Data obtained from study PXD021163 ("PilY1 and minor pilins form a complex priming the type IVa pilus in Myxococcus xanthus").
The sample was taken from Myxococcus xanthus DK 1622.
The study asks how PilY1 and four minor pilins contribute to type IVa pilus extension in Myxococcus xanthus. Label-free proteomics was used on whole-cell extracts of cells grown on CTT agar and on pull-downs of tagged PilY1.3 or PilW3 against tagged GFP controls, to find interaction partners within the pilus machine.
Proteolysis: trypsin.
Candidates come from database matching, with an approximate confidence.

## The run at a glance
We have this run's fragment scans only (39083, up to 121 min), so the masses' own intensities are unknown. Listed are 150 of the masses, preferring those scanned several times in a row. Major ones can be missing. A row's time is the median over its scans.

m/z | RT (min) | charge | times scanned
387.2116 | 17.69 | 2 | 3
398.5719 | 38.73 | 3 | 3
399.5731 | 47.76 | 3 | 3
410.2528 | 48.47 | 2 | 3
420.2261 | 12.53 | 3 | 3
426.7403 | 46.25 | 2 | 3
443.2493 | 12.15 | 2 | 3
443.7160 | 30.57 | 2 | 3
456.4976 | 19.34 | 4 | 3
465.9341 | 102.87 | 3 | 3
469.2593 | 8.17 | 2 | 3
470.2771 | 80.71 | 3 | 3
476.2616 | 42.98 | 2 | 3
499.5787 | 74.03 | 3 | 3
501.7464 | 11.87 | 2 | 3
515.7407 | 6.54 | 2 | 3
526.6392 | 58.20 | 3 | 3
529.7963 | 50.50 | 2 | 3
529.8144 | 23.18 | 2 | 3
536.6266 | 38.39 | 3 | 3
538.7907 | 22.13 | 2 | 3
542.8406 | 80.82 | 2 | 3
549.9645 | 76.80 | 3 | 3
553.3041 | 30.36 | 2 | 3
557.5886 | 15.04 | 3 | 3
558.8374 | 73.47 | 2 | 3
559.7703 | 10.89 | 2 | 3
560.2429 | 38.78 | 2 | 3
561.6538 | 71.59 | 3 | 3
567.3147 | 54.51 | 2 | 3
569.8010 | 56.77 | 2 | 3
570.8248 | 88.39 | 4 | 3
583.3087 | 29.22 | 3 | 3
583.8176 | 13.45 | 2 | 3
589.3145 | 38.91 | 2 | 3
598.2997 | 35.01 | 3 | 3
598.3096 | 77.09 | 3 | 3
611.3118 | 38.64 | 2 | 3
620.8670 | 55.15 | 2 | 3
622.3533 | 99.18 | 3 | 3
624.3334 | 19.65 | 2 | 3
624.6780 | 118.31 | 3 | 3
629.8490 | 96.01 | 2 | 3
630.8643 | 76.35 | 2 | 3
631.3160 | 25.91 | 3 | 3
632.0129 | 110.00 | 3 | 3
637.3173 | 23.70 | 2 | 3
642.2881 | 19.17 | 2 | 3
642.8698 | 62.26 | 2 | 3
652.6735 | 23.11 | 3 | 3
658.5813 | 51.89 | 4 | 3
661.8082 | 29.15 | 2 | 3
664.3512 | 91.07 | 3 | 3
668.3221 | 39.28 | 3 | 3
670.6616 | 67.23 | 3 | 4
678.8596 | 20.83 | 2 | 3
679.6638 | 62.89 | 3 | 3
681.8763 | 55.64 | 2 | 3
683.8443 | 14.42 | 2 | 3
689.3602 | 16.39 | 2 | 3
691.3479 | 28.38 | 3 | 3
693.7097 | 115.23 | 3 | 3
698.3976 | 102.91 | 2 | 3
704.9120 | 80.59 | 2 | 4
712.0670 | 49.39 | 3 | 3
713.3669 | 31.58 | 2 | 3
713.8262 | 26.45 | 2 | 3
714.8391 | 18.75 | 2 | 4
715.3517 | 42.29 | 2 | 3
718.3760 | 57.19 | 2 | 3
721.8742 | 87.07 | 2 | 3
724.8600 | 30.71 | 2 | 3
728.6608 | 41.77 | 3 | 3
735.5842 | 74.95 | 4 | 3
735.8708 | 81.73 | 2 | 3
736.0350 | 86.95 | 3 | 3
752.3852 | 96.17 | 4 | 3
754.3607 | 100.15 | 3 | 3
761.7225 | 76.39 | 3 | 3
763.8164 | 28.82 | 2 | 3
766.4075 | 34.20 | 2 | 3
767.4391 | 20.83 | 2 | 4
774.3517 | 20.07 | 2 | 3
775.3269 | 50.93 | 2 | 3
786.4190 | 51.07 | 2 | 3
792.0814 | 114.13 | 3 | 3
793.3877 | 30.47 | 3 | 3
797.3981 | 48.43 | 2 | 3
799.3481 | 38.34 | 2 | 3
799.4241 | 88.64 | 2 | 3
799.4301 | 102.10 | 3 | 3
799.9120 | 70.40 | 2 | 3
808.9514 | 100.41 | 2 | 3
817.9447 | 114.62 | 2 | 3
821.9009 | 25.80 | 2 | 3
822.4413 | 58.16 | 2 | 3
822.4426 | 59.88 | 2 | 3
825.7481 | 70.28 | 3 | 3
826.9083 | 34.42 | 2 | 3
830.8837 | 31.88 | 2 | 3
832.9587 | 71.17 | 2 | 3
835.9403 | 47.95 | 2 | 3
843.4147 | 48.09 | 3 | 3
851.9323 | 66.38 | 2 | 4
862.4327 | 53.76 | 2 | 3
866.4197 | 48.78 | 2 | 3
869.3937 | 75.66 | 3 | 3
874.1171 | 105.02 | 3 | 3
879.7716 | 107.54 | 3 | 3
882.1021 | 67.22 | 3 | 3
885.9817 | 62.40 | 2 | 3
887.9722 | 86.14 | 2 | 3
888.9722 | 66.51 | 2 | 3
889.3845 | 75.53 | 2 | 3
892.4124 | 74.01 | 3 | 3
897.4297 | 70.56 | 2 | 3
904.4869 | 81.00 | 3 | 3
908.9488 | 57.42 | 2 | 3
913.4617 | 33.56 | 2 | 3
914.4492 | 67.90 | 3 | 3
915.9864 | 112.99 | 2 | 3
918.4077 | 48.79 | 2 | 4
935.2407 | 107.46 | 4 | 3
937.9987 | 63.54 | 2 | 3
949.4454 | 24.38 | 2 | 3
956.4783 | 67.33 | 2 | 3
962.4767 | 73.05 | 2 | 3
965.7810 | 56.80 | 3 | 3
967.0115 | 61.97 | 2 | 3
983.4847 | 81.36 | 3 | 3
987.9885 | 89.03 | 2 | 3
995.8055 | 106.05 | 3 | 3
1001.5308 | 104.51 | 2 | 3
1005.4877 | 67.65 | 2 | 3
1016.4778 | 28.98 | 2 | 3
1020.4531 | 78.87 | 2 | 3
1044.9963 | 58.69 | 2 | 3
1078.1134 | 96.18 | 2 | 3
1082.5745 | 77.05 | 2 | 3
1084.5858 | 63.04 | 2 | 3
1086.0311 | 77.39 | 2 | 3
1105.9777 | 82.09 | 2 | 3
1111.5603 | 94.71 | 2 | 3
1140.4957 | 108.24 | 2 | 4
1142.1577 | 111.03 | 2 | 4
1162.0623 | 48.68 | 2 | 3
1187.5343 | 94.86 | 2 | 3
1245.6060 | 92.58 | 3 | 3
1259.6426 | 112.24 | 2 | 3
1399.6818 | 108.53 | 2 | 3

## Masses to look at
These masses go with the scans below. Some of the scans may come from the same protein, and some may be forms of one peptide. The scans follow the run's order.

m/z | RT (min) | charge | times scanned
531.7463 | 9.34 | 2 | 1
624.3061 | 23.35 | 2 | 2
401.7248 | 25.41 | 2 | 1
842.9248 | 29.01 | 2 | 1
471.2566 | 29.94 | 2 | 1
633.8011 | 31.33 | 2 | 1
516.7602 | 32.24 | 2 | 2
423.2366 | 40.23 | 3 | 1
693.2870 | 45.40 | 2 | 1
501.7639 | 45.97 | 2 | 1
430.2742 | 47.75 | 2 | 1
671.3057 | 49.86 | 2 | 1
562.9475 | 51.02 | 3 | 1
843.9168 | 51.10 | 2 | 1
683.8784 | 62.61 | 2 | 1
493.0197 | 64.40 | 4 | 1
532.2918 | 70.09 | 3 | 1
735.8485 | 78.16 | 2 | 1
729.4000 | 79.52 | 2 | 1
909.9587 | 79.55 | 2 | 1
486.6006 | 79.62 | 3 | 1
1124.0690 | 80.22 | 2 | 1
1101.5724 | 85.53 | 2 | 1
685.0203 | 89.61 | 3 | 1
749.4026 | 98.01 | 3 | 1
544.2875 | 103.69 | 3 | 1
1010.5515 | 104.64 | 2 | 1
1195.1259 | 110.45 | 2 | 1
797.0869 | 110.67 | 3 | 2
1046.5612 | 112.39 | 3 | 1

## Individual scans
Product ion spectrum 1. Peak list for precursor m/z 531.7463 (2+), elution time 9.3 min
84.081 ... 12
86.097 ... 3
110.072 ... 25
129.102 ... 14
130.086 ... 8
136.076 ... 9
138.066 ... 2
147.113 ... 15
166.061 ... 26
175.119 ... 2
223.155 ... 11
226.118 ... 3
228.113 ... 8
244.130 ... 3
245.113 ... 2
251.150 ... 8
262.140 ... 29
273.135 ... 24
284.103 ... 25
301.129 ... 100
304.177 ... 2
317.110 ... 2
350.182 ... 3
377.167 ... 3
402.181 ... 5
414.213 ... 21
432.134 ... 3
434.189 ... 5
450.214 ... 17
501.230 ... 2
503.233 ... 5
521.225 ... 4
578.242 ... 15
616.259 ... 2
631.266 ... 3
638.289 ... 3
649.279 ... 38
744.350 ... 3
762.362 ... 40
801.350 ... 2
Candidates, best first:
#1 YHIAGSGDDK: 99%
Interpreted peaks:
147.113,y(1)
262.140,y(2)
377.167,y(3)
434.189,y(4)
521.225,y(5)
578.242,y(6)
649.279,y(7)
762.362,y(8)
450.214,y(9)^2
301.129,b(2)
414.213,b(3)
801.350,b(8)
129.102,y(1)-18
130.086,y(1)-17
244.130,y(2)-18
245.113,y(2)-17
631.266,y(7)-18
744.350,y(8)-18
273.135,a(2)
223.155,HI-28 internal
251.150,HI internal
317.110,GSGD internal
84.081,immonium K-17
86.097,immonium L/I
110.072,immonium H
136.076,immonium Y

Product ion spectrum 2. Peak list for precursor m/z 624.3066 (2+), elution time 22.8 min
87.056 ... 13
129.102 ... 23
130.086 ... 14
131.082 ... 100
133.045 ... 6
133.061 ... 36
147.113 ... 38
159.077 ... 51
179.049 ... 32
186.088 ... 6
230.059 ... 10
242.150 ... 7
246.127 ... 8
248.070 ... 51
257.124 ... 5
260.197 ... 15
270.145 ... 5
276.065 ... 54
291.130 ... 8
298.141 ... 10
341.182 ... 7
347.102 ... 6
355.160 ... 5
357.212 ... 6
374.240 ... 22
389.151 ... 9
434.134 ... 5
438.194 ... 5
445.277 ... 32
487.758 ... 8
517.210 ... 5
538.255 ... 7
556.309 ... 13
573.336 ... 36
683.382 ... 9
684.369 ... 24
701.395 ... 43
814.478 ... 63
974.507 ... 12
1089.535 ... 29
Candidates, best first: unknown

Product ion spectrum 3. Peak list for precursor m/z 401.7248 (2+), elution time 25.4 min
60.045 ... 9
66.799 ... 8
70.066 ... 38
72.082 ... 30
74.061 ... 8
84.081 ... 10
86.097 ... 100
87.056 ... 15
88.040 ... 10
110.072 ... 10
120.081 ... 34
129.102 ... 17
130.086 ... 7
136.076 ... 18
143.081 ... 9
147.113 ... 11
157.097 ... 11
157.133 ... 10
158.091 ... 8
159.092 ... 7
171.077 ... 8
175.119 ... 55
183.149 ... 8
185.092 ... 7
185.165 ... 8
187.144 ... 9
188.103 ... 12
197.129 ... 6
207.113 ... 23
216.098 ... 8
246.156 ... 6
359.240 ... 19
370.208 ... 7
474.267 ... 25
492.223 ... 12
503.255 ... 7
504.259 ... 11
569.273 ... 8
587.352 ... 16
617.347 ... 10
Candidates, best first:
#1 NTLDLAR: 98%
Interpreted peaks:
175.119,y(1)
246.156,y(2)
359.240,y(3)
474.267,y(4)
587.352,y(5)
216.098,b(2)
158.091,y(1)-17
87.056,a(1)
188.103,a(2)
74.061,immonium T
86.097,immonium L/I
88.040,immonium D

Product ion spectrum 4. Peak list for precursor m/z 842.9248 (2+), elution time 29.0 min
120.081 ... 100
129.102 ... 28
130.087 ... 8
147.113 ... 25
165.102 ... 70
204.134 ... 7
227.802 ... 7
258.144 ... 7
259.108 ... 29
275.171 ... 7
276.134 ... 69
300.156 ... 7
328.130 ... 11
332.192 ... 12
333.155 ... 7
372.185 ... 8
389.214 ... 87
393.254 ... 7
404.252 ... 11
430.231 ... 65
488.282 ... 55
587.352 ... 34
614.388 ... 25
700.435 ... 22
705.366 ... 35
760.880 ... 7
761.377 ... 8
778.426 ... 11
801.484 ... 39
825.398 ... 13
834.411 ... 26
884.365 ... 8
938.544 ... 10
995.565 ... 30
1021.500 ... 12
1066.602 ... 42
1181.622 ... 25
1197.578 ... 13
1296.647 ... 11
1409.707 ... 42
Candidates, best first: unknown

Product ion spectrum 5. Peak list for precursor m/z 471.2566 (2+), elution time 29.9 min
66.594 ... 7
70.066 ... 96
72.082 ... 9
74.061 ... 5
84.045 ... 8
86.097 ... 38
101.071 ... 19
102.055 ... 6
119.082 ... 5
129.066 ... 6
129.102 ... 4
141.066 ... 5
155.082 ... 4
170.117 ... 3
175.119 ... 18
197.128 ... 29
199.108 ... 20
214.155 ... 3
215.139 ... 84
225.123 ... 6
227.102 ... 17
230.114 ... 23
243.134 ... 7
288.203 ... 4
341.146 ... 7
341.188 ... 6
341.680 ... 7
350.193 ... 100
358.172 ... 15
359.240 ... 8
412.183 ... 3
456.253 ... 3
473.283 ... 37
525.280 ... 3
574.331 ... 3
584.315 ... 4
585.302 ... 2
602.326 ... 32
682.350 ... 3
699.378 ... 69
Candidates, best first:
#1 ELPENALR: 99%
Interpreted peaks:
175.119,y(1)
288.203,y(2)
359.240,y(3)
473.283,y(4)
602.326,y(5)
699.378,y(6)
350.193,y(6)^2
243.134,b(2)
456.253,y(4)-17
584.315,y(5)-18
585.302,y(5)-17
682.350,y(6)-17
341.188,y(6)-18^2
341.680,y(6)-17^2
225.123,b(2)-18
102.055,a(1)
215.139,a(2)
199.108,PE-28 internal
227.102,PE internal
341.146,PEN internal
412.183,PENA internal
70.066,immonium P
84.045,immonium E-18
86.097,immonium L/I

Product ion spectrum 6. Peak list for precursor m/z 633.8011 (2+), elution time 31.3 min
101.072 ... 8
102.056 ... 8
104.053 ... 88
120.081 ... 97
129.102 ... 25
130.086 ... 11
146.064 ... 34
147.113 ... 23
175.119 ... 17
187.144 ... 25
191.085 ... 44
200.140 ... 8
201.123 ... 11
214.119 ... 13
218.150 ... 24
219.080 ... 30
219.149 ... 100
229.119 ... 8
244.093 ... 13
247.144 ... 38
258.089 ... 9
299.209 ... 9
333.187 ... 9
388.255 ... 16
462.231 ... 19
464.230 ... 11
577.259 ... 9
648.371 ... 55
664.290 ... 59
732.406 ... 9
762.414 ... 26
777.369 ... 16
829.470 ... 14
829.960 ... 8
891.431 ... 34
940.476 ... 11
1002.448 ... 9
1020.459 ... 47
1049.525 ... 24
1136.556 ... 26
Candidates, best first:
#1 FVENISDETGR: 99%
Interpreted peaks:
175.119,y(1)
333.187,y(3)
462.231,y(4)
577.259,y(5)
664.290,y(6)
777.369,y(7)
1020.459,y(9)
247.144,b(2)
1002.448,y(9)-18
219.149,a(2)
201.123,IS internal
229.119,VE internal
244.093,EN internal
102.056,immonium E
120.081,immonium F

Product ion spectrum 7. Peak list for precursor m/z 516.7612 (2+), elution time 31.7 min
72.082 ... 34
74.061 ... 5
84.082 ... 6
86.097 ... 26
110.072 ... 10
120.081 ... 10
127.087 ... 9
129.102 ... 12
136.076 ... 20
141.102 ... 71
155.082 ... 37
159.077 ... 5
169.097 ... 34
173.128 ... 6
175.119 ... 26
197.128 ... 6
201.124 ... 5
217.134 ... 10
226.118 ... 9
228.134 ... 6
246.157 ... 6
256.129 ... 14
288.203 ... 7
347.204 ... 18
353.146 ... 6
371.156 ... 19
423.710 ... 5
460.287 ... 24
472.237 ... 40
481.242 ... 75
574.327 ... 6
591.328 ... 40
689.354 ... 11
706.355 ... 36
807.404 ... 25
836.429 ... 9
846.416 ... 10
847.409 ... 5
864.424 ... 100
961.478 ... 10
Candidates, best first:
#1 APGTDMLTAR: 99%
Interpreted peaks:
175.119,y(1)
246.157,y(2)
347.204,y(3)
460.287,y(4)
591.328,y(5)
706.355,y(6)
807.404,y(7)
864.424,y(8)
961.478,y(9)
481.242,y(9)^2
169.097,b(2)
226.118,b(3)
846.416,y(8)-18
423.710,y(8)-18^2
472.237,y(9)-18^2
141.102,a(2)
127.087,PG-28 internal
155.082,PG internal
159.077,GT internal
256.129,PGT internal
371.156,PGTD internal
74.061,immonium T
86.097,immonium L/I

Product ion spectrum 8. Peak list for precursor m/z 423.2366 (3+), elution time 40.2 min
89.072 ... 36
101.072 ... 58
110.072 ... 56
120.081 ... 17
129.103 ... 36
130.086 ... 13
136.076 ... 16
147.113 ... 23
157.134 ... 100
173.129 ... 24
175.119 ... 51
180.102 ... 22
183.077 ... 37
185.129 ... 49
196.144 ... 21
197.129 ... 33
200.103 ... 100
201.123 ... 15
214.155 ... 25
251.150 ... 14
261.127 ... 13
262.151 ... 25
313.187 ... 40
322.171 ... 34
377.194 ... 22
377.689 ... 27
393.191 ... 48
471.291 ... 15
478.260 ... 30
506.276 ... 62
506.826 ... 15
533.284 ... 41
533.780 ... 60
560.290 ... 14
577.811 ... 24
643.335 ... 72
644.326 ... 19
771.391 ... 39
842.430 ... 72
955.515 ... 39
Candidates, best first:
#1 IAQLAQHLMSR: 99%
Interpreted peaks:
175.119,y(1)
262.151,y(2)
393.191,y(3)
506.276,y(4)
643.335,y(5)
322.171,y(5)^2
771.391,y(6)
842.430,y(7)
955.515,y(8)
478.260,y(8)^2
577.811,y(10)^2
185.129,b(2)
313.187,b(3)
377.194,y(6)-18^2
377.689,y(6)-17^2
533.284,y(9)-18^2
533.780,y(9)-17^2
157.134,a(2)
200.103,AQ internal
251.150,HL internal
101.072,immonium Q
110.072,immonium H

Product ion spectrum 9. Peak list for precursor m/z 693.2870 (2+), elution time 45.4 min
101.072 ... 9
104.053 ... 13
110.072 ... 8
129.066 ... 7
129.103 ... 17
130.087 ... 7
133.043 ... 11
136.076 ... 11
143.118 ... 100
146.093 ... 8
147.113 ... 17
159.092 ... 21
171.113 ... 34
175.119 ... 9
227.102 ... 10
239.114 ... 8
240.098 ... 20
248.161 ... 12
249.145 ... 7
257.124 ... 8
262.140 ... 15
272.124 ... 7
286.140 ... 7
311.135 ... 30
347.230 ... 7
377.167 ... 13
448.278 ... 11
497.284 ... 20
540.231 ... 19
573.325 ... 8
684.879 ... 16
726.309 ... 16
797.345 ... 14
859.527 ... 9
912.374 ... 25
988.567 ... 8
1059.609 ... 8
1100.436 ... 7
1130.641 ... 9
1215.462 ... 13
Candidates, best first:
#1 AVDGMN(deam)AWYDDK: 99%
Interpreted peaks:
147.113,y(1)
262.140,y(2)
377.167,y(3)
540.231,y(4)
726.309,y(5)
797.345,y(6)
912.374,y(7)
1100.436,y(9)
1215.462,y(10)
171.113,b(2)
286.140,b(3)
129.103,y(1)-18
130.087,y(1)-17
143.118,a(2)
272.124,VDG internal
104.053,immonium M
136.076,immonium Y
159.092,immonium W

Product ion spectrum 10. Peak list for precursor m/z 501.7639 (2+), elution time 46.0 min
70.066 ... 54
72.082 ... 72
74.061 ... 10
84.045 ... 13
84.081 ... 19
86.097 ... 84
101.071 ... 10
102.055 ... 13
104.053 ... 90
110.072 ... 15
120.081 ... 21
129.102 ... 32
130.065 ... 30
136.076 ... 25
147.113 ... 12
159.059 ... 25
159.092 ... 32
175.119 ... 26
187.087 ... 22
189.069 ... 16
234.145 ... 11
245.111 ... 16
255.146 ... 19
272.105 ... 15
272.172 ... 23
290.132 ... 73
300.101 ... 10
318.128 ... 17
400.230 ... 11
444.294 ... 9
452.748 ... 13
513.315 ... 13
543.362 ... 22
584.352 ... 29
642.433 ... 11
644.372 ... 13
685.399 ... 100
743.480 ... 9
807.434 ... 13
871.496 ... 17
Candidates, best first:
#1 MWTALQPR: 99%
Interpreted peaks:
175.119,y(1)
272.172,y(2)
400.230,y(3)
513.315,y(4)
584.352,y(5)
685.399,y(6)
318.128,b(2)
255.146,y(2)-17
290.132,a(2)
70.066,immonium P
74.061,immonium T
84.045,immonium Q-17
86.097,immonium L/I
101.071,immonium Q
104.053,immonium M
159.092,immonium W
Likely co-fragmented peptide: MGATVVLVGR [z=2] - b(2) 189.069, y(4) 444.294, y(5) 543.362, y(6) 642.433, y(7) 743.480

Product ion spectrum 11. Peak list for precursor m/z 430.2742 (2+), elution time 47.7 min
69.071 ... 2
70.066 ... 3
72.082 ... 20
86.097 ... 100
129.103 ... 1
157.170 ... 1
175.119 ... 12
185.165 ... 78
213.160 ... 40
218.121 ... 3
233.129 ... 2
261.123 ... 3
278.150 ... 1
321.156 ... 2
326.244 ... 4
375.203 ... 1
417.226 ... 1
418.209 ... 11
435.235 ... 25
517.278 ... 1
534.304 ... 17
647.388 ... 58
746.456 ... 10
Candidates, best first:
#1 IVIVPYR: 99%
Interpreted peaks:
175.119,y(1)
435.235,y(3)
534.304,y(4)
647.388,y(5)
746.456,y(6)
213.160,b(2)
326.244,b(3)
321.156,y(2)-17
417.226,y(3)-18
418.209,y(3)-17
517.278,y(4)-17
185.165,a(2)
233.129,PY-28 internal
261.123,PY internal
70.066,immonium P
72.082,immonium V
86.097,immonium L/I

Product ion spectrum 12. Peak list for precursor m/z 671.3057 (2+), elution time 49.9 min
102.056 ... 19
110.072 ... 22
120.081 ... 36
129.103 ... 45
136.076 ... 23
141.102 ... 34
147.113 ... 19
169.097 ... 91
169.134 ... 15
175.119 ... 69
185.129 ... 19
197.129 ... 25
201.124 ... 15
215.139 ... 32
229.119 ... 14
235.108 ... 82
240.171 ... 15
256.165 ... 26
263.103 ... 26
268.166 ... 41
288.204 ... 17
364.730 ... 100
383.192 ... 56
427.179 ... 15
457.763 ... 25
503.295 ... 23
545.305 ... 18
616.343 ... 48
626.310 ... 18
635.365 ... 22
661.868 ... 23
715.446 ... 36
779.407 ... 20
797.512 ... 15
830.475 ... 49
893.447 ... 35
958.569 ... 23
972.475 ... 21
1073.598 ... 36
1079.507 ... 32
Candidates, best first:
#1 DFGENYAQELR: 99%
Interpreted peaks:
175.119,y(1)
288.204,y(2)
545.305,y(4)
616.343,y(5)
779.407,y(6)
893.447,y(7)
1079.507,y(9)
263.103,b(2)
235.108,a(2)
102.056,immonium E
120.081,immonium F
136.076,immonium Y

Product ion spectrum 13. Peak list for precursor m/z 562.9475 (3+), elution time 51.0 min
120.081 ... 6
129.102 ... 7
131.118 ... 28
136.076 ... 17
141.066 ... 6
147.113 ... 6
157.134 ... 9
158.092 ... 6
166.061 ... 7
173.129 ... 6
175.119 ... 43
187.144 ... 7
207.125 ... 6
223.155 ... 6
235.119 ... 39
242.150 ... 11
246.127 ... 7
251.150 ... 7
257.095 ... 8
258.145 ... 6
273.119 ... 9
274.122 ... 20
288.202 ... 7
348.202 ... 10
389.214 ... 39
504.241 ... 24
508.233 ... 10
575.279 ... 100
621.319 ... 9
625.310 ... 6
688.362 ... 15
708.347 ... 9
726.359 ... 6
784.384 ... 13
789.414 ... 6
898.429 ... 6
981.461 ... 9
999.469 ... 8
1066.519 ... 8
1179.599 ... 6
Candidates, best first:
#1 LC(cam)PHIYNTIADVDR: 99%
Interpreted peaks:
175.119,y(1)
389.214,y(3)
504.241,y(4)
575.279,y(5)
688.362,y(6)
789.414,y(7)
1066.519,y(9)
1179.599,y(10)
274.122,b(2)
508.233,b(4)
621.319,b(5)
784.384,b(6)
898.429,b(7)
999.469,b(8)
158.092,y(1)-17
273.119,y(2)-17
981.461,b(8)-18
246.127,a(2)
207.125,PH-28 internal
223.155,HI-28 internal
235.119,PH internal
251.150,HI internal
348.202,PHI internal
625.310,PHIYN internal
726.359,PHIYNT internal
136.076,immonium Y

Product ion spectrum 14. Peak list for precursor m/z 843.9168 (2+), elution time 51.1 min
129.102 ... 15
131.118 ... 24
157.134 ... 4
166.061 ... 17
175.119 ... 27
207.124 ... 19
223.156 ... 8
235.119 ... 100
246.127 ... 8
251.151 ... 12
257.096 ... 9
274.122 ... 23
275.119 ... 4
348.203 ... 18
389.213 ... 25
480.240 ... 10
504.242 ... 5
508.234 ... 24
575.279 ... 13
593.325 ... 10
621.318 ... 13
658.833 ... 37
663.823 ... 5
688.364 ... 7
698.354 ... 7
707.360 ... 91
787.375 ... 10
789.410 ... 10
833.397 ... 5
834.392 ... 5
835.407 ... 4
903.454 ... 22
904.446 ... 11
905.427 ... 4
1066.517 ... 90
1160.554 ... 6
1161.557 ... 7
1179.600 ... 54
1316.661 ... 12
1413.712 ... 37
The same neutral mass as scan 13, at another charge and at about the same time. Recurring here: that scan's y(1), y(3), y(4), y(5), y(6), y(7), y(9) and y(10).
Candidates, best first:
#1 LC(cam)PHIYNTIADVDR: 99%
Interpreted peaks:
175.119,y(1)
389.213,y(3)
504.242,y(4)
575.279,y(5)
688.364,y(6)
789.410,y(7)
903.454,y(8)
1066.517,y(9)
1179.600,y(10)
1316.661,y(11)
658.833,y(11)^2
1413.712,y(12)
707.360,y(12)^2
787.375,y(13)^2
274.122,b(2)
508.234,b(4)
621.318,b(5)
698.354,y(12)-18^2
246.127,a(2)
480.240,a(4)
593.325,a(5)
835.407,parent-17^2
207.124,PH-28 internal
223.156,HI-28 internal
235.119,PH internal
251.151,HI internal
348.203,PHI internal

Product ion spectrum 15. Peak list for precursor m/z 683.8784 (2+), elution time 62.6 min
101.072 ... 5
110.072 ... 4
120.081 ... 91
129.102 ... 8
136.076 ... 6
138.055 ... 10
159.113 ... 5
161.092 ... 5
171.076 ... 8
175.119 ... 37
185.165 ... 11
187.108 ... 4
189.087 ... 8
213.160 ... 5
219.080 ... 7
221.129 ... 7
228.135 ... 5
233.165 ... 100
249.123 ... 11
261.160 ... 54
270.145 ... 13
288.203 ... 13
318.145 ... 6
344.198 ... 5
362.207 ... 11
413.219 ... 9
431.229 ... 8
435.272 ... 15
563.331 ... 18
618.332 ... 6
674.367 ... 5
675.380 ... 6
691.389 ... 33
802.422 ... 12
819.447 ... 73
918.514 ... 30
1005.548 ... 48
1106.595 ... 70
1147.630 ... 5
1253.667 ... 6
Candidates, best first:
#1 LFTSVQQQFIR: 99%
Interpreted peaks:
175.119,y(1)
288.203,y(2)
435.272,y(3)
563.331,y(4)
691.389,y(5)
819.447,y(6)
918.514,y(7)
1005.548,y(8)
1106.595,y(9)
1253.667,y(10)
261.160,b(2)
362.207,b(3)
674.367,y(5)-17
802.422,y(6)-17
618.332,y(10)-18^2
344.198,b(3)-18
431.229,b(4)-18
233.165,a(2)
159.113,SV-28 internal
161.092,TS-28 internal
171.076,TS-18 internal
187.108,SV internal
189.087,TS internal
221.129,FT-28 internal
228.135,VQ internal
249.123,FT internal
101.072,immonium Q
120.081,immonium F

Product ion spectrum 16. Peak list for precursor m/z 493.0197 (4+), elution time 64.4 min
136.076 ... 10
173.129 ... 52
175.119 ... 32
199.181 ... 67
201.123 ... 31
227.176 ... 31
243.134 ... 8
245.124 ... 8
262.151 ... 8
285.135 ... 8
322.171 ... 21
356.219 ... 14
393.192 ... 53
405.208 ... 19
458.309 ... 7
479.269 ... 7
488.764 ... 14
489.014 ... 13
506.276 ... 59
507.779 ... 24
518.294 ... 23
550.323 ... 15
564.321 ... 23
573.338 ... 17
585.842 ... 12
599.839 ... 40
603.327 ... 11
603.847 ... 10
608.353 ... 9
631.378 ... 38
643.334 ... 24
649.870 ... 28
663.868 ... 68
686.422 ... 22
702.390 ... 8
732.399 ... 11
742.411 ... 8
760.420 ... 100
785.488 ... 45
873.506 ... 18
Relative to scan 8, this peptide measures about 701.36 Da heavier. Shared peaks include scan 8's y(1), y(2), y(3), y(4), y(5) and y(5)^2.
Candidates, best first:
#1 RPYERIAQLAQHLMSR: 99%
Interpreted peaks:
175.119,y(1)
262.151,y(2)
393.192,y(3)
506.276,y(4)
643.334,y(5)
322.171,y(5)^2
507.779,b(8)^2
564.321,b(9)^2
599.839,b(10)^2
663.868,b(11)^2
732.399,b(12)^2
245.124,y(2)-17
488.764,parent-17^4
136.076,immonium Y
489.014,parent-17^4 iso1
Likely co-fragmented peptide: LLELLTER [z=2] - b(2) 227.176, b(3) 356.219, y(3) 405.208, y(4) 518.294, y(5) 631.378, y(6) 760.420, y(7) 873.506

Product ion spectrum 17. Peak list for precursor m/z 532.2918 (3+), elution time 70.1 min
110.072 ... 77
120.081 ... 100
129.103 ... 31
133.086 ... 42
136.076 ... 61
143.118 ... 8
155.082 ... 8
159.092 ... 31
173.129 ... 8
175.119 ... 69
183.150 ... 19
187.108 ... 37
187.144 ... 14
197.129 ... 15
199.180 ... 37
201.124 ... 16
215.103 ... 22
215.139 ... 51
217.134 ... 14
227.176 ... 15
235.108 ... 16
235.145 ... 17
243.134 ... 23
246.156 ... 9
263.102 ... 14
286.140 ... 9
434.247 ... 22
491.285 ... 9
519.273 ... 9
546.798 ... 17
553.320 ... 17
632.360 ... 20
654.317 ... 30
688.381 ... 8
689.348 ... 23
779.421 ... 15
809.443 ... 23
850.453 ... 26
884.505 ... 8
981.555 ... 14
Candidates, best first:
#1 EILEEPFAIHGLAR: 90%
Interpreted peaks:
175.119,y(1)
246.156,y(2)
553.320,y(5)
884.505,y(8)
981.555,y(9)
491.285,y(9)^2
243.134,b(2)
434.247,y(8)-17^2
546.798,y(10)-18^2
215.139,a(2)
199.180,IL-28 internal
227.176,IL internal
110.072,immonium H
120.081,immonium F

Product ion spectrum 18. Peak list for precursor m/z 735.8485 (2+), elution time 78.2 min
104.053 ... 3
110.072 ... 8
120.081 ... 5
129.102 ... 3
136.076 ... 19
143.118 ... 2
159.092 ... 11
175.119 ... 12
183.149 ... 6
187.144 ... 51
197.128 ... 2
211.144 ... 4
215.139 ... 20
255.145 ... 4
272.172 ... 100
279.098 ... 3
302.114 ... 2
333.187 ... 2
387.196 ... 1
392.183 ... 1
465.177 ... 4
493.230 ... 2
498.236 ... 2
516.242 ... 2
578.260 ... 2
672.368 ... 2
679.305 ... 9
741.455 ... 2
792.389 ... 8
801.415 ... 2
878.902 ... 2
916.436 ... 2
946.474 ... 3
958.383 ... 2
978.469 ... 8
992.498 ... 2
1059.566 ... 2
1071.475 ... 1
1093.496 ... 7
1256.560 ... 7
Candidates, best first:
#1 TLYDWLYEDPR: 99%
Interpreted peaks:
175.119,y(1)
272.172,y(2)
387.196,y(3)
516.242,y(4)
978.469,y(7)
1093.496,y(8)
1256.560,y(9)
215.139,b(2)
493.230,b(4)
679.305,b(5)
792.389,b(6)
255.145,y(2)-17
498.236,y(4)-18
197.128,b(2)-18
187.144,a(2)
279.098,YD internal
302.114,DW internal
392.183,LYD internal
465.177,YDW internal
578.260,LYDW internal
136.076,immonium Y
159.092,immonium W

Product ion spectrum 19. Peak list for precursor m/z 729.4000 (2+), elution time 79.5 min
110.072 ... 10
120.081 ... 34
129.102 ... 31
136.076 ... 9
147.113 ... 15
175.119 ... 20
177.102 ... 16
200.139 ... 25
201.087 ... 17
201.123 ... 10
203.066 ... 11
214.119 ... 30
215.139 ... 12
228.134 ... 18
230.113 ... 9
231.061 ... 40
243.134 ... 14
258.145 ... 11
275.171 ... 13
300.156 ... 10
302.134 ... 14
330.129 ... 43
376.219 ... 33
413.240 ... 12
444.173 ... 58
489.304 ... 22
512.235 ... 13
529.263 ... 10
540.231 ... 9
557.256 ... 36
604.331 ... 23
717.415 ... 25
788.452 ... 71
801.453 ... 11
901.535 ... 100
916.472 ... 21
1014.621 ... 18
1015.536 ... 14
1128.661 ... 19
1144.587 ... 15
Candidates, best first:
#1 DDVNIIALDLTQK: 99%
Interpreted peaks:
147.113,y(1)
275.171,y(2)
376.219,y(3)
489.304,y(4)
604.331,y(5)
717.415,y(6)
788.452,y(7)
901.535,y(8)
1014.621,y(9)
1128.661,y(10)
231.061,b(2)
330.129,b(3)
444.173,b(4)
557.256,b(5)
129.102,y(1)-18
258.145,y(2)-17
540.231,b(5)-17
203.066,a(2)
302.134,a(3)
529.263,a(5)
200.139,NI-28 internal
214.119,VN internal
215.139,LT internal
228.134,NI internal
230.113,TQ internal
300.156,ALD internal
413.240,IALD internal

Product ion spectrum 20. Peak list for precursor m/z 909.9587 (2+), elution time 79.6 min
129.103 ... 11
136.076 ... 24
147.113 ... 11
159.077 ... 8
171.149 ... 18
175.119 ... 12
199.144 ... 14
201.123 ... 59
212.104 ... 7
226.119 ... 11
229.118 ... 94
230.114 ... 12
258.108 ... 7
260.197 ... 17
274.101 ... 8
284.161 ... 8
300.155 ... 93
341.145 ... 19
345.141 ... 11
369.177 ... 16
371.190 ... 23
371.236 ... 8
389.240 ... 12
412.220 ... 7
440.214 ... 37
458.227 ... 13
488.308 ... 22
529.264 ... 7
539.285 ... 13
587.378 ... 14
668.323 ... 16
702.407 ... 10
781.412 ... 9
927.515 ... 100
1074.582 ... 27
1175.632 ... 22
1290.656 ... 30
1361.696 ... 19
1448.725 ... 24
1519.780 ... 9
Candidates, best first:
#1 DLAASADTFPQDVVELK: 99%
Interpreted peaks:
147.113,y(1)
260.197,y(2)
389.240,y(3)
488.308,y(4)
587.378,y(5)
702.407,y(6)
927.515,y(8)
1074.582,y(9)
1175.632,y(10)
1290.656,y(11)
1361.696,y(12)
1448.725,y(13)
229.118,b(2)
300.155,b(3)
371.190,b(4)
458.227,b(5)
529.264,b(6)
129.103,y(1)-18
440.214,b(5)-18
201.123,a(2)
159.077,AS internal
171.149,VV-28 internal
199.144,VV internal
212.104,AAS-18 internal
226.119,PQ internal
230.114,AAS internal
274.101,SAD internal
341.145,PQD internal
345.141,ASAD internal
539.285,PQDVV internal
668.323,PQDVVE internal

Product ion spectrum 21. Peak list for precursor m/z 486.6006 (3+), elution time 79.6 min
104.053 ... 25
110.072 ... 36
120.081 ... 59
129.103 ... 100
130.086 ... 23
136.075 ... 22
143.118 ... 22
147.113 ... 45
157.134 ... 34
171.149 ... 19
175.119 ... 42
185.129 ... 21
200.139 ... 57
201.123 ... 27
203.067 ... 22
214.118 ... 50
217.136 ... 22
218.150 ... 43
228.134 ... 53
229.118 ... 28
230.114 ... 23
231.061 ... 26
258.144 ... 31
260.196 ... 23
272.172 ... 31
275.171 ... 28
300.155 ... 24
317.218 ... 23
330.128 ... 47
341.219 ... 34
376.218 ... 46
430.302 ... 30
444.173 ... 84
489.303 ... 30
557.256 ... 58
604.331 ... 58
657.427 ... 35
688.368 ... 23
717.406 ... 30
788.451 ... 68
The same neutral mass as scan 19, at another charge and at about the same time. Recurring here: scan 19's b(5), y(1), y(2), y(3), y(4), y(5), y(6) and y(7).
Candidates, best first:
#1 DDVNIIALDLTQK: 99%
Interpreted peaks:
147.113,y(1)
275.171,y(2)
376.218,y(3)
489.303,y(4)
604.331,y(5)
717.406,y(6)
788.451,y(7)
231.061,b(2)
330.128,b(3)
444.173,b(4)
557.256,b(5)
129.103,y(1)-18
130.086,y(1)-17
258.144,y(2)-17
203.067,a(2)
300.155,ALD internal
341.219,NII internal

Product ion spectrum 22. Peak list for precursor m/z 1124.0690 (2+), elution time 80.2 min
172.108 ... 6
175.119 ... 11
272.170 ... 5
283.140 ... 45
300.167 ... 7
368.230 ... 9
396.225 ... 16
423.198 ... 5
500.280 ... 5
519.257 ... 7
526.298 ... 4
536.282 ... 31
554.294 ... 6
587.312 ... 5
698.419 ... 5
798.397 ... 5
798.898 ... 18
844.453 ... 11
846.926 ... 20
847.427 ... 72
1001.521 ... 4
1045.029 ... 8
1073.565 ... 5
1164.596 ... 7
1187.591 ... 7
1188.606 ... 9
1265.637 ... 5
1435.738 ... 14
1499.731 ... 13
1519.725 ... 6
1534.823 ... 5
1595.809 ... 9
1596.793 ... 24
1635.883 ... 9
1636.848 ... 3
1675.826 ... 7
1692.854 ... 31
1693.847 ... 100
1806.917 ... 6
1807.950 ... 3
Candidates, best first:
#1 GTPGQLPPPVDDIDSVASPLDR selected as M+1: 90%
Interpreted peaks:
175.119,y(1)
500.280,y(4)
587.312,y(5)
844.453,y(8)
1187.591,y(11)
1595.809,y(15)
798.397,y(15)^2
1692.854,y(16)
846.926,y(16)^2
554.294,b(6)
1675.826,y(16)-17
423.198,b(5)-18
536.282,b(6)-18
526.298,a(6)
283.140,PGQ internal
396.225,PGQL internal
798.898,y(15)^2 iso1
847.427,y(16)^2 iso1
1693.847,y(16) iso1

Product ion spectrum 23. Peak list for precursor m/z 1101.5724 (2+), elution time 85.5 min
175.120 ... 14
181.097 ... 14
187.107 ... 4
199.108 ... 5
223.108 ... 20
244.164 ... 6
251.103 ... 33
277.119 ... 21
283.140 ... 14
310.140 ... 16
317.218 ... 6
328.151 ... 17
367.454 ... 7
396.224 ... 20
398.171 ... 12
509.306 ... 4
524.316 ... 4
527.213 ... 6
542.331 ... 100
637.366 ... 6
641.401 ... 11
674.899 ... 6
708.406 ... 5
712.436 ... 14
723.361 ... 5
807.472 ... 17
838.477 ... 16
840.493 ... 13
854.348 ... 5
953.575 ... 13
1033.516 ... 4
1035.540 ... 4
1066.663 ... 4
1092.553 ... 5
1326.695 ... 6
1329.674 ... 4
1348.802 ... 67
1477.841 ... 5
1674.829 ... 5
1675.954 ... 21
Candidates, best first:
#1 SYFEPTEPGQLIQAVPGAGLK: 99%
Interpreted peaks:
317.218,y(3)
542.331,y(6)
641.401,y(7)
712.436,y(8)
840.493,y(9)
953.575,y(10)
1066.663,y(11)
1348.802,y(14)
674.899,y(14)^2
1477.841,y(15)
1675.954,y(17)
838.477,y(17)^2
251.103,b(2)
398.171,b(3)
527.213,b(4)
854.348,b(7)
223.108,a(2)
181.097,PT-18 internal
199.108,PT internal
277.119,FE internal
283.140,PGQ internal
310.140,EPT-18 internal
328.151,EPT internal
396.224,PGQL internal
509.306,PGQLI internal
637.366,PGQLIQ internal

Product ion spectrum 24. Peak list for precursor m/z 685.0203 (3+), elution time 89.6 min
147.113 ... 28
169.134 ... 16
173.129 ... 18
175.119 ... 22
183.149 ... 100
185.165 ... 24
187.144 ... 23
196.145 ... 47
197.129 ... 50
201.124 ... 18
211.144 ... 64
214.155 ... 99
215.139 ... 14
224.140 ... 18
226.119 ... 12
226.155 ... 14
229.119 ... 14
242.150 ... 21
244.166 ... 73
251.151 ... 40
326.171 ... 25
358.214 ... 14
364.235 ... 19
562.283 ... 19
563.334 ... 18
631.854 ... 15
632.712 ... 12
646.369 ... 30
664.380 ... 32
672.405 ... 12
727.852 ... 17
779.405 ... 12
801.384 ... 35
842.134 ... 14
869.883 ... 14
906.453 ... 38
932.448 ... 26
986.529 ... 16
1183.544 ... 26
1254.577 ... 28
Candidates, best first:
#1 QIPIFSLASAMDRPDTYK: 90%
Interpreted peaks:
147.113,y(1)
779.405,y(6)
1183.544,y(10)
1254.577,y(11)
727.852,y(13)^2
801.384,y(14)^2
906.453,y(16)^2
242.150,b(2)
224.140,b(2)-18
214.155,a(2)
358.214,PIF internal

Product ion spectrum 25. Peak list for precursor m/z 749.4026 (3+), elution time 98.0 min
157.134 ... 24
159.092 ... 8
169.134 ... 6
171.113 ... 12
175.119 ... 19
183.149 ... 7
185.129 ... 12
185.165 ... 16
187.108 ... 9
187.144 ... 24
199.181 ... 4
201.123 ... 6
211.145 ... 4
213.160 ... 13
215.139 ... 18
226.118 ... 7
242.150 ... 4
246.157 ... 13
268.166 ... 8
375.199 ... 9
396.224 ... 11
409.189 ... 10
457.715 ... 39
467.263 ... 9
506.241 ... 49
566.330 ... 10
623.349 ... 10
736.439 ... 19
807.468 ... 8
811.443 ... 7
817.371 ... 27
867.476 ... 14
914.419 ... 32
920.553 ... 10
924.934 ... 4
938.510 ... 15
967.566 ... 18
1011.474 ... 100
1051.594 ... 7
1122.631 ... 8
Candidates, best first:
#1 ALPGLQAVGLMALPPPTEDEAR: 98%
Interpreted peaks:
175.119,y(1)
246.157,y(2)
375.199,y(3)
817.371,y(7)
409.189,y(7)^2
914.419,y(8)
457.715,y(8)^2
1011.474,y(9)
506.241,y(9)^2
185.129,b(2)
807.468,b(9)
920.553,b(10)
1051.594,b(11)
1122.631,b(12)
157.134,a(2)
171.113,GL internal
183.149,LP-28 internal
211.145,LP internal
242.150,LQ internal
268.166,LPG internal
396.224,PGLQ internal
467.263,PGLQA internal
566.330,PGLQAV internal

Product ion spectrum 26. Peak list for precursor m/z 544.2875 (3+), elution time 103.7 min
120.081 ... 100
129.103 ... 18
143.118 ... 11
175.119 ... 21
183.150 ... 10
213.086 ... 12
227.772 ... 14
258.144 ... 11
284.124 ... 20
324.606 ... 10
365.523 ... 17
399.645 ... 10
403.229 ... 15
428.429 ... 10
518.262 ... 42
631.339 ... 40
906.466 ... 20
Candidates, best first:
#1 SGLAPDALGAFLDEVR: 90%
Interpreted peaks:
175.119,y(1)
403.229,y(3)
631.339,y(5)
906.466,y(8)
258.144,b(3)
213.086,PD internal
284.124,APD internal
120.081,immonium F

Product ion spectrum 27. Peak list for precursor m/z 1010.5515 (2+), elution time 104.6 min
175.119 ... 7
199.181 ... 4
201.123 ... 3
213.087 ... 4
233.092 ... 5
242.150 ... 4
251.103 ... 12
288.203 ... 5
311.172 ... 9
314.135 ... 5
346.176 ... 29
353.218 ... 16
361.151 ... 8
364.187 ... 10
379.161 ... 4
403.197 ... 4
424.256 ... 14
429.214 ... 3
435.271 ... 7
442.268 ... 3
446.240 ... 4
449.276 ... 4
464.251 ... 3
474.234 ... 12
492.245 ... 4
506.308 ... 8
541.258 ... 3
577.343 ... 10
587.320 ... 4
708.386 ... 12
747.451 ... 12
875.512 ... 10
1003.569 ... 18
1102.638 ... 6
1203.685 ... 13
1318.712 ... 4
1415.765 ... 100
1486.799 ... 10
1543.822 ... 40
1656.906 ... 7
Candidates, best first:
#1 YSIIGAPDTVQQGLAAFIR: 99%
Interpreted peaks:
175.119,y(1)
288.203,y(2)
435.271,y(3)
506.308,y(4)
577.343,y(5)
747.451,y(7)
875.512,y(8)
1003.569,y(9)
1102.638,y(10)
1203.685,y(11)
1318.712,y(12)
1415.765,y(13)
708.386,y(13)^2
1486.799,y(14)
1543.822,y(15)
1656.906,y(16)
251.103,b(2)
364.187,b(3)
233.092,b(2)-18
346.176,b(3)-18
587.320,b(6)-18
201.123,SI internal
213.087,PD internal
242.150,IGA internal
314.135,PDT internal

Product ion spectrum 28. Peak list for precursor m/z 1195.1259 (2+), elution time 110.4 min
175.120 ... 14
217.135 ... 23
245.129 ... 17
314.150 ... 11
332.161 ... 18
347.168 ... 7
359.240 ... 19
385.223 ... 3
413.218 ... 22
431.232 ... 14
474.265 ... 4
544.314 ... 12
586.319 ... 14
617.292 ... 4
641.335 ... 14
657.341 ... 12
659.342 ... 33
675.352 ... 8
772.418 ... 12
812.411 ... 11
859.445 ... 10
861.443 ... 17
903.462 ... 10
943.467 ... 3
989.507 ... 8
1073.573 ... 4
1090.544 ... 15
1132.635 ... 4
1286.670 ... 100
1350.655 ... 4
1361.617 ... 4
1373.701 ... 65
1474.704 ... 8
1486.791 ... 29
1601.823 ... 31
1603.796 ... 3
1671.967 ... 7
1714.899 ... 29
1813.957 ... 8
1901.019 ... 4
Candidates, best first:
#1 MIPFSVLDLSPVTQGSTAADALR: 99%
Interpreted peaks:
175.120,y(1)
359.240,y(3)
474.265,y(4)
861.443,y(9)
989.507,y(10)
1090.544,y(11)
1286.670,y(13)
1373.701,y(14)
1486.791,y(15)
1601.823,y(16)
1714.899,y(17)
1813.957,y(18)
1901.019,y(19)
245.129,b(2)
675.352,b(6)
903.462,b(8)
657.341,b(6)-18
217.135,a(2)
314.150,PFS-18 internal
332.161,PFS internal
431.232,PFSV internal
544.314,PFSVL internal
659.342,PFSVLD internal

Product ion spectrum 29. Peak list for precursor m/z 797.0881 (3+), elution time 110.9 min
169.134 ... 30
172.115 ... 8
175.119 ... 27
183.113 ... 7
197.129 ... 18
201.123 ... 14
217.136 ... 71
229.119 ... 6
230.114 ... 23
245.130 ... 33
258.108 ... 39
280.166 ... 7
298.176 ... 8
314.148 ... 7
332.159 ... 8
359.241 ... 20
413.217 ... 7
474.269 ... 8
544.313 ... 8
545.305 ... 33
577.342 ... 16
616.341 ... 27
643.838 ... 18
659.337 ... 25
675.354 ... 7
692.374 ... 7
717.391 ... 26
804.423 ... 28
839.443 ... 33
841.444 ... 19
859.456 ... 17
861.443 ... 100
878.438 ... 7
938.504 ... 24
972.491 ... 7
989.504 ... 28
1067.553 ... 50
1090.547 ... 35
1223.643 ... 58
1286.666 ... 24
The same neutral mass as scan 28, at another charge and at about the same time. Shared peaks include scan 28's b(6), y(1), y(3), y(4), y(9), y(10), y(11) and y(13).
Candidates, best first:
#1 MIPFSVLDLSPVTQGSTAADALR: 99%
Interpreted peaks:
175.119,y(1)
359.241,y(3)
474.269,y(4)
545.305,y(5)
616.341,y(6)
717.391,y(7)
804.423,y(8)
861.443,y(9)
989.504,y(10)
1090.547,y(11)
1286.666,y(13)
643.838,y(13)^2
245.130,b(2)
675.354,b(6)
217.136,a(2)
169.134,PV-28 internal
183.113,LS-18 internal
197.129,PV internal
201.123,LS internal
229.119,LD internal
230.114,TQ internal
258.108,AAD internal
280.166,LSP-18 internal
298.176,LSP internal
314.148,PFS-18 internal
332.159,PFS internal
544.313,PFSVL internal
659.337,PFSVLD internal

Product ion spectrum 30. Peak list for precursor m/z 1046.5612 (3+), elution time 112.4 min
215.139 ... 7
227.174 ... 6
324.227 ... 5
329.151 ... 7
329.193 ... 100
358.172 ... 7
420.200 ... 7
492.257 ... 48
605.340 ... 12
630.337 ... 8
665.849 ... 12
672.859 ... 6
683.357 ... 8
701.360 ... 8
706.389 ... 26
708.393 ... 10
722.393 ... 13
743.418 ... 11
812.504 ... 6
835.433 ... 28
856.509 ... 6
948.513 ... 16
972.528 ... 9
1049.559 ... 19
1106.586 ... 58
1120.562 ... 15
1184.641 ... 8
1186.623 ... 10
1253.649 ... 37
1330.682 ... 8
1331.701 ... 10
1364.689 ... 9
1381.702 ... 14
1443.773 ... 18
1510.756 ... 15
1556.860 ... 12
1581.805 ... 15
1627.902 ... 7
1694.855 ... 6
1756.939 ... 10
Candidates, best first:
#1 VGSGGVMLPNHAPLIIAEQFGTLETLYPGR: 90%
Interpreted peaks:
329.193,y(3)
492.257,y(4)
605.340,y(5)
706.389,y(6)
835.433,y(7)
948.513,y(8)
1049.559,y(9)
1106.586,y(10)
1253.649,y(11)
1381.702,y(12)
1510.756,y(13)
1581.805,y(14)
1694.855,y(15)
358.172,b(5)
701.360,b(8)
1120.562,b(12)
1330.682,b(14)
665.849,b(14)^2
1443.773,b(15)
722.393,b(15)^2
1556.860,b(16)
1627.902,b(17)
1756.939,b(18)
1364.689,y(12)-17
683.357,b(8)-18
215.139,TL internal
227.174,LI internal
324.227,PLI internal
420.200,PNHA internal
630.337,PNHAPL internal

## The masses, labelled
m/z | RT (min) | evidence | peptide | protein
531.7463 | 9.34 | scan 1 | YHIAGSGDDK | Aminotransferase, class V (Q1D215)
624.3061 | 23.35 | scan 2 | unknown | -
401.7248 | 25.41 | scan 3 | NTLDLAR | Luciferase-like monooxygenase (Q1D275)
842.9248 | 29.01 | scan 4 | unknown | -
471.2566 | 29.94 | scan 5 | ELPENALR | Aminotransferase, class V (Q1D215)
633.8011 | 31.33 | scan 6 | FVENISDETGR | Lipoprotein (Q1D646)
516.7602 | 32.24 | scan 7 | APGTDMLTAR | Luciferase-like monooxygenase (Q1D275)
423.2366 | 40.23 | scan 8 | IAQLAQHLMSR | Aminotransferase, class V (Q1D215)
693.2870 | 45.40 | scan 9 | AVDGMN(deam)AWYDDK | Aminotransferase, class V (Q1D215)
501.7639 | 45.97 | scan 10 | MWTALQPR | Aminotransferase, class V (Q1D215)
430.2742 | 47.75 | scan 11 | IVIVPYR | Aminotransferase, class V (Q1D215)
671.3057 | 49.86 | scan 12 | DFGENYAQELR | Pyridoxal phosphate homeostasis protein (Q1D913)
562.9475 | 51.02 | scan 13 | LC(cam)PHIYNTIADVDR | Aminotransferase, class V (Q1D215)
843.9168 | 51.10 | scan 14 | LC(cam)PHIYNTIADVDR | Aminotransferase, class V (Q1D215)
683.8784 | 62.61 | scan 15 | LFTSVQQQFIR | Luciferase-like monooxygenase (Q1D275)
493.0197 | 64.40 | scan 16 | RPYERIAQLAQHLMSR | Aminotransferase, class V (Q1D215)
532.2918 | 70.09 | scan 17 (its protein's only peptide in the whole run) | EILEEPFAIHGLAR | Oligopeptide/dipeptide ABC transporter, ATP-binding protein (Q1D3E3) (rests on one peptide)
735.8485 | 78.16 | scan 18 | TLYDWLYEDPR | Aminotransferase, class V (Q1D215)
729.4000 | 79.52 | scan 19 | DDVNIIALDLTQK | Aminotransferase, class V (Q1D215)
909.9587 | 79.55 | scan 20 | DLAASADTFPQDVVELK | Luciferase-like monooxygenase (Q1D275)
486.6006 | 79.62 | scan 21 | DDVNIIALDLTQK | Aminotransferase, class V (Q1D215)
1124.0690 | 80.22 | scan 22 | GTPGQLPPPVDDIDSVASPLDR selected as M+1 | Luciferase-like monooxygenase (Q1D275)
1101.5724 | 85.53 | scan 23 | SYFEPTEPGQLIQAVPGAGLK | Luciferase-like monooxygenase (Q1D275)
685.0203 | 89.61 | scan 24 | QIPIFSLASAMDRPDTYK | Lipoprotein (Q1D646)
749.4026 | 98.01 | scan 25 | ALPGLQAVGLMALPPPTEDEAR | Pyridoxal phosphate homeostasis protein (Q1D913)
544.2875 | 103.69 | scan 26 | SGLAPDALGAFLDEVR | Pyridoxal phosphate homeostasis protein (Q1D913)
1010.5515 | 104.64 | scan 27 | YSIIGAPDTVQQGLAAFIR | Luciferase-like monooxygenase (Q1D275)
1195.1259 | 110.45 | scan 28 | MIPFSVLDLSPVTQGSTAADALR | Luciferase-like monooxygenase (Q1D275)
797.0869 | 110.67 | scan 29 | MIPFSVLDLSPVTQGSTAADALR | Luciferase-like monooxygenase (Q1D275)
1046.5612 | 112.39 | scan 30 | VGSGGVMLPNHAPLIIAEQFGTLETLYPGR | Luciferase-like monooxygenase (Q1D275)

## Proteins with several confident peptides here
- Scans 1, 5, 8, 9, 10, 11, 13, 14, 16, 18, 19 and 21: 10 peptides of Aminotransferase, class V (MXAN_5155, Q1D215). These scans cover residues 326-340, 348-384, 419-439 and 443-468 of its 470 residues.
- Scans 3, 7, 15, 20, 22, 23, 27, 28, 29 and 30: 9 peptides of Luciferase-like monooxygenase (MXAN_5094, Q1D275). These scans cover residues 1-30, 72-101, 109-118, 123-160, 234-244, 248-269 and 278-296 of its 338 residues.
- Scans 6 and 24: 2 peptides of Lipoprotein (MXAN_3690, Q1D646). These scans cover residues 147-164 and 248-258 of its 319 residues.
- Scans 12, 25 and 26: 3 peptides of Pyridoxal phosphate homeostasis protein (MXAN_2641, Q1D913). These scans cover residues 54-64 and 136-173 of its 227 residues.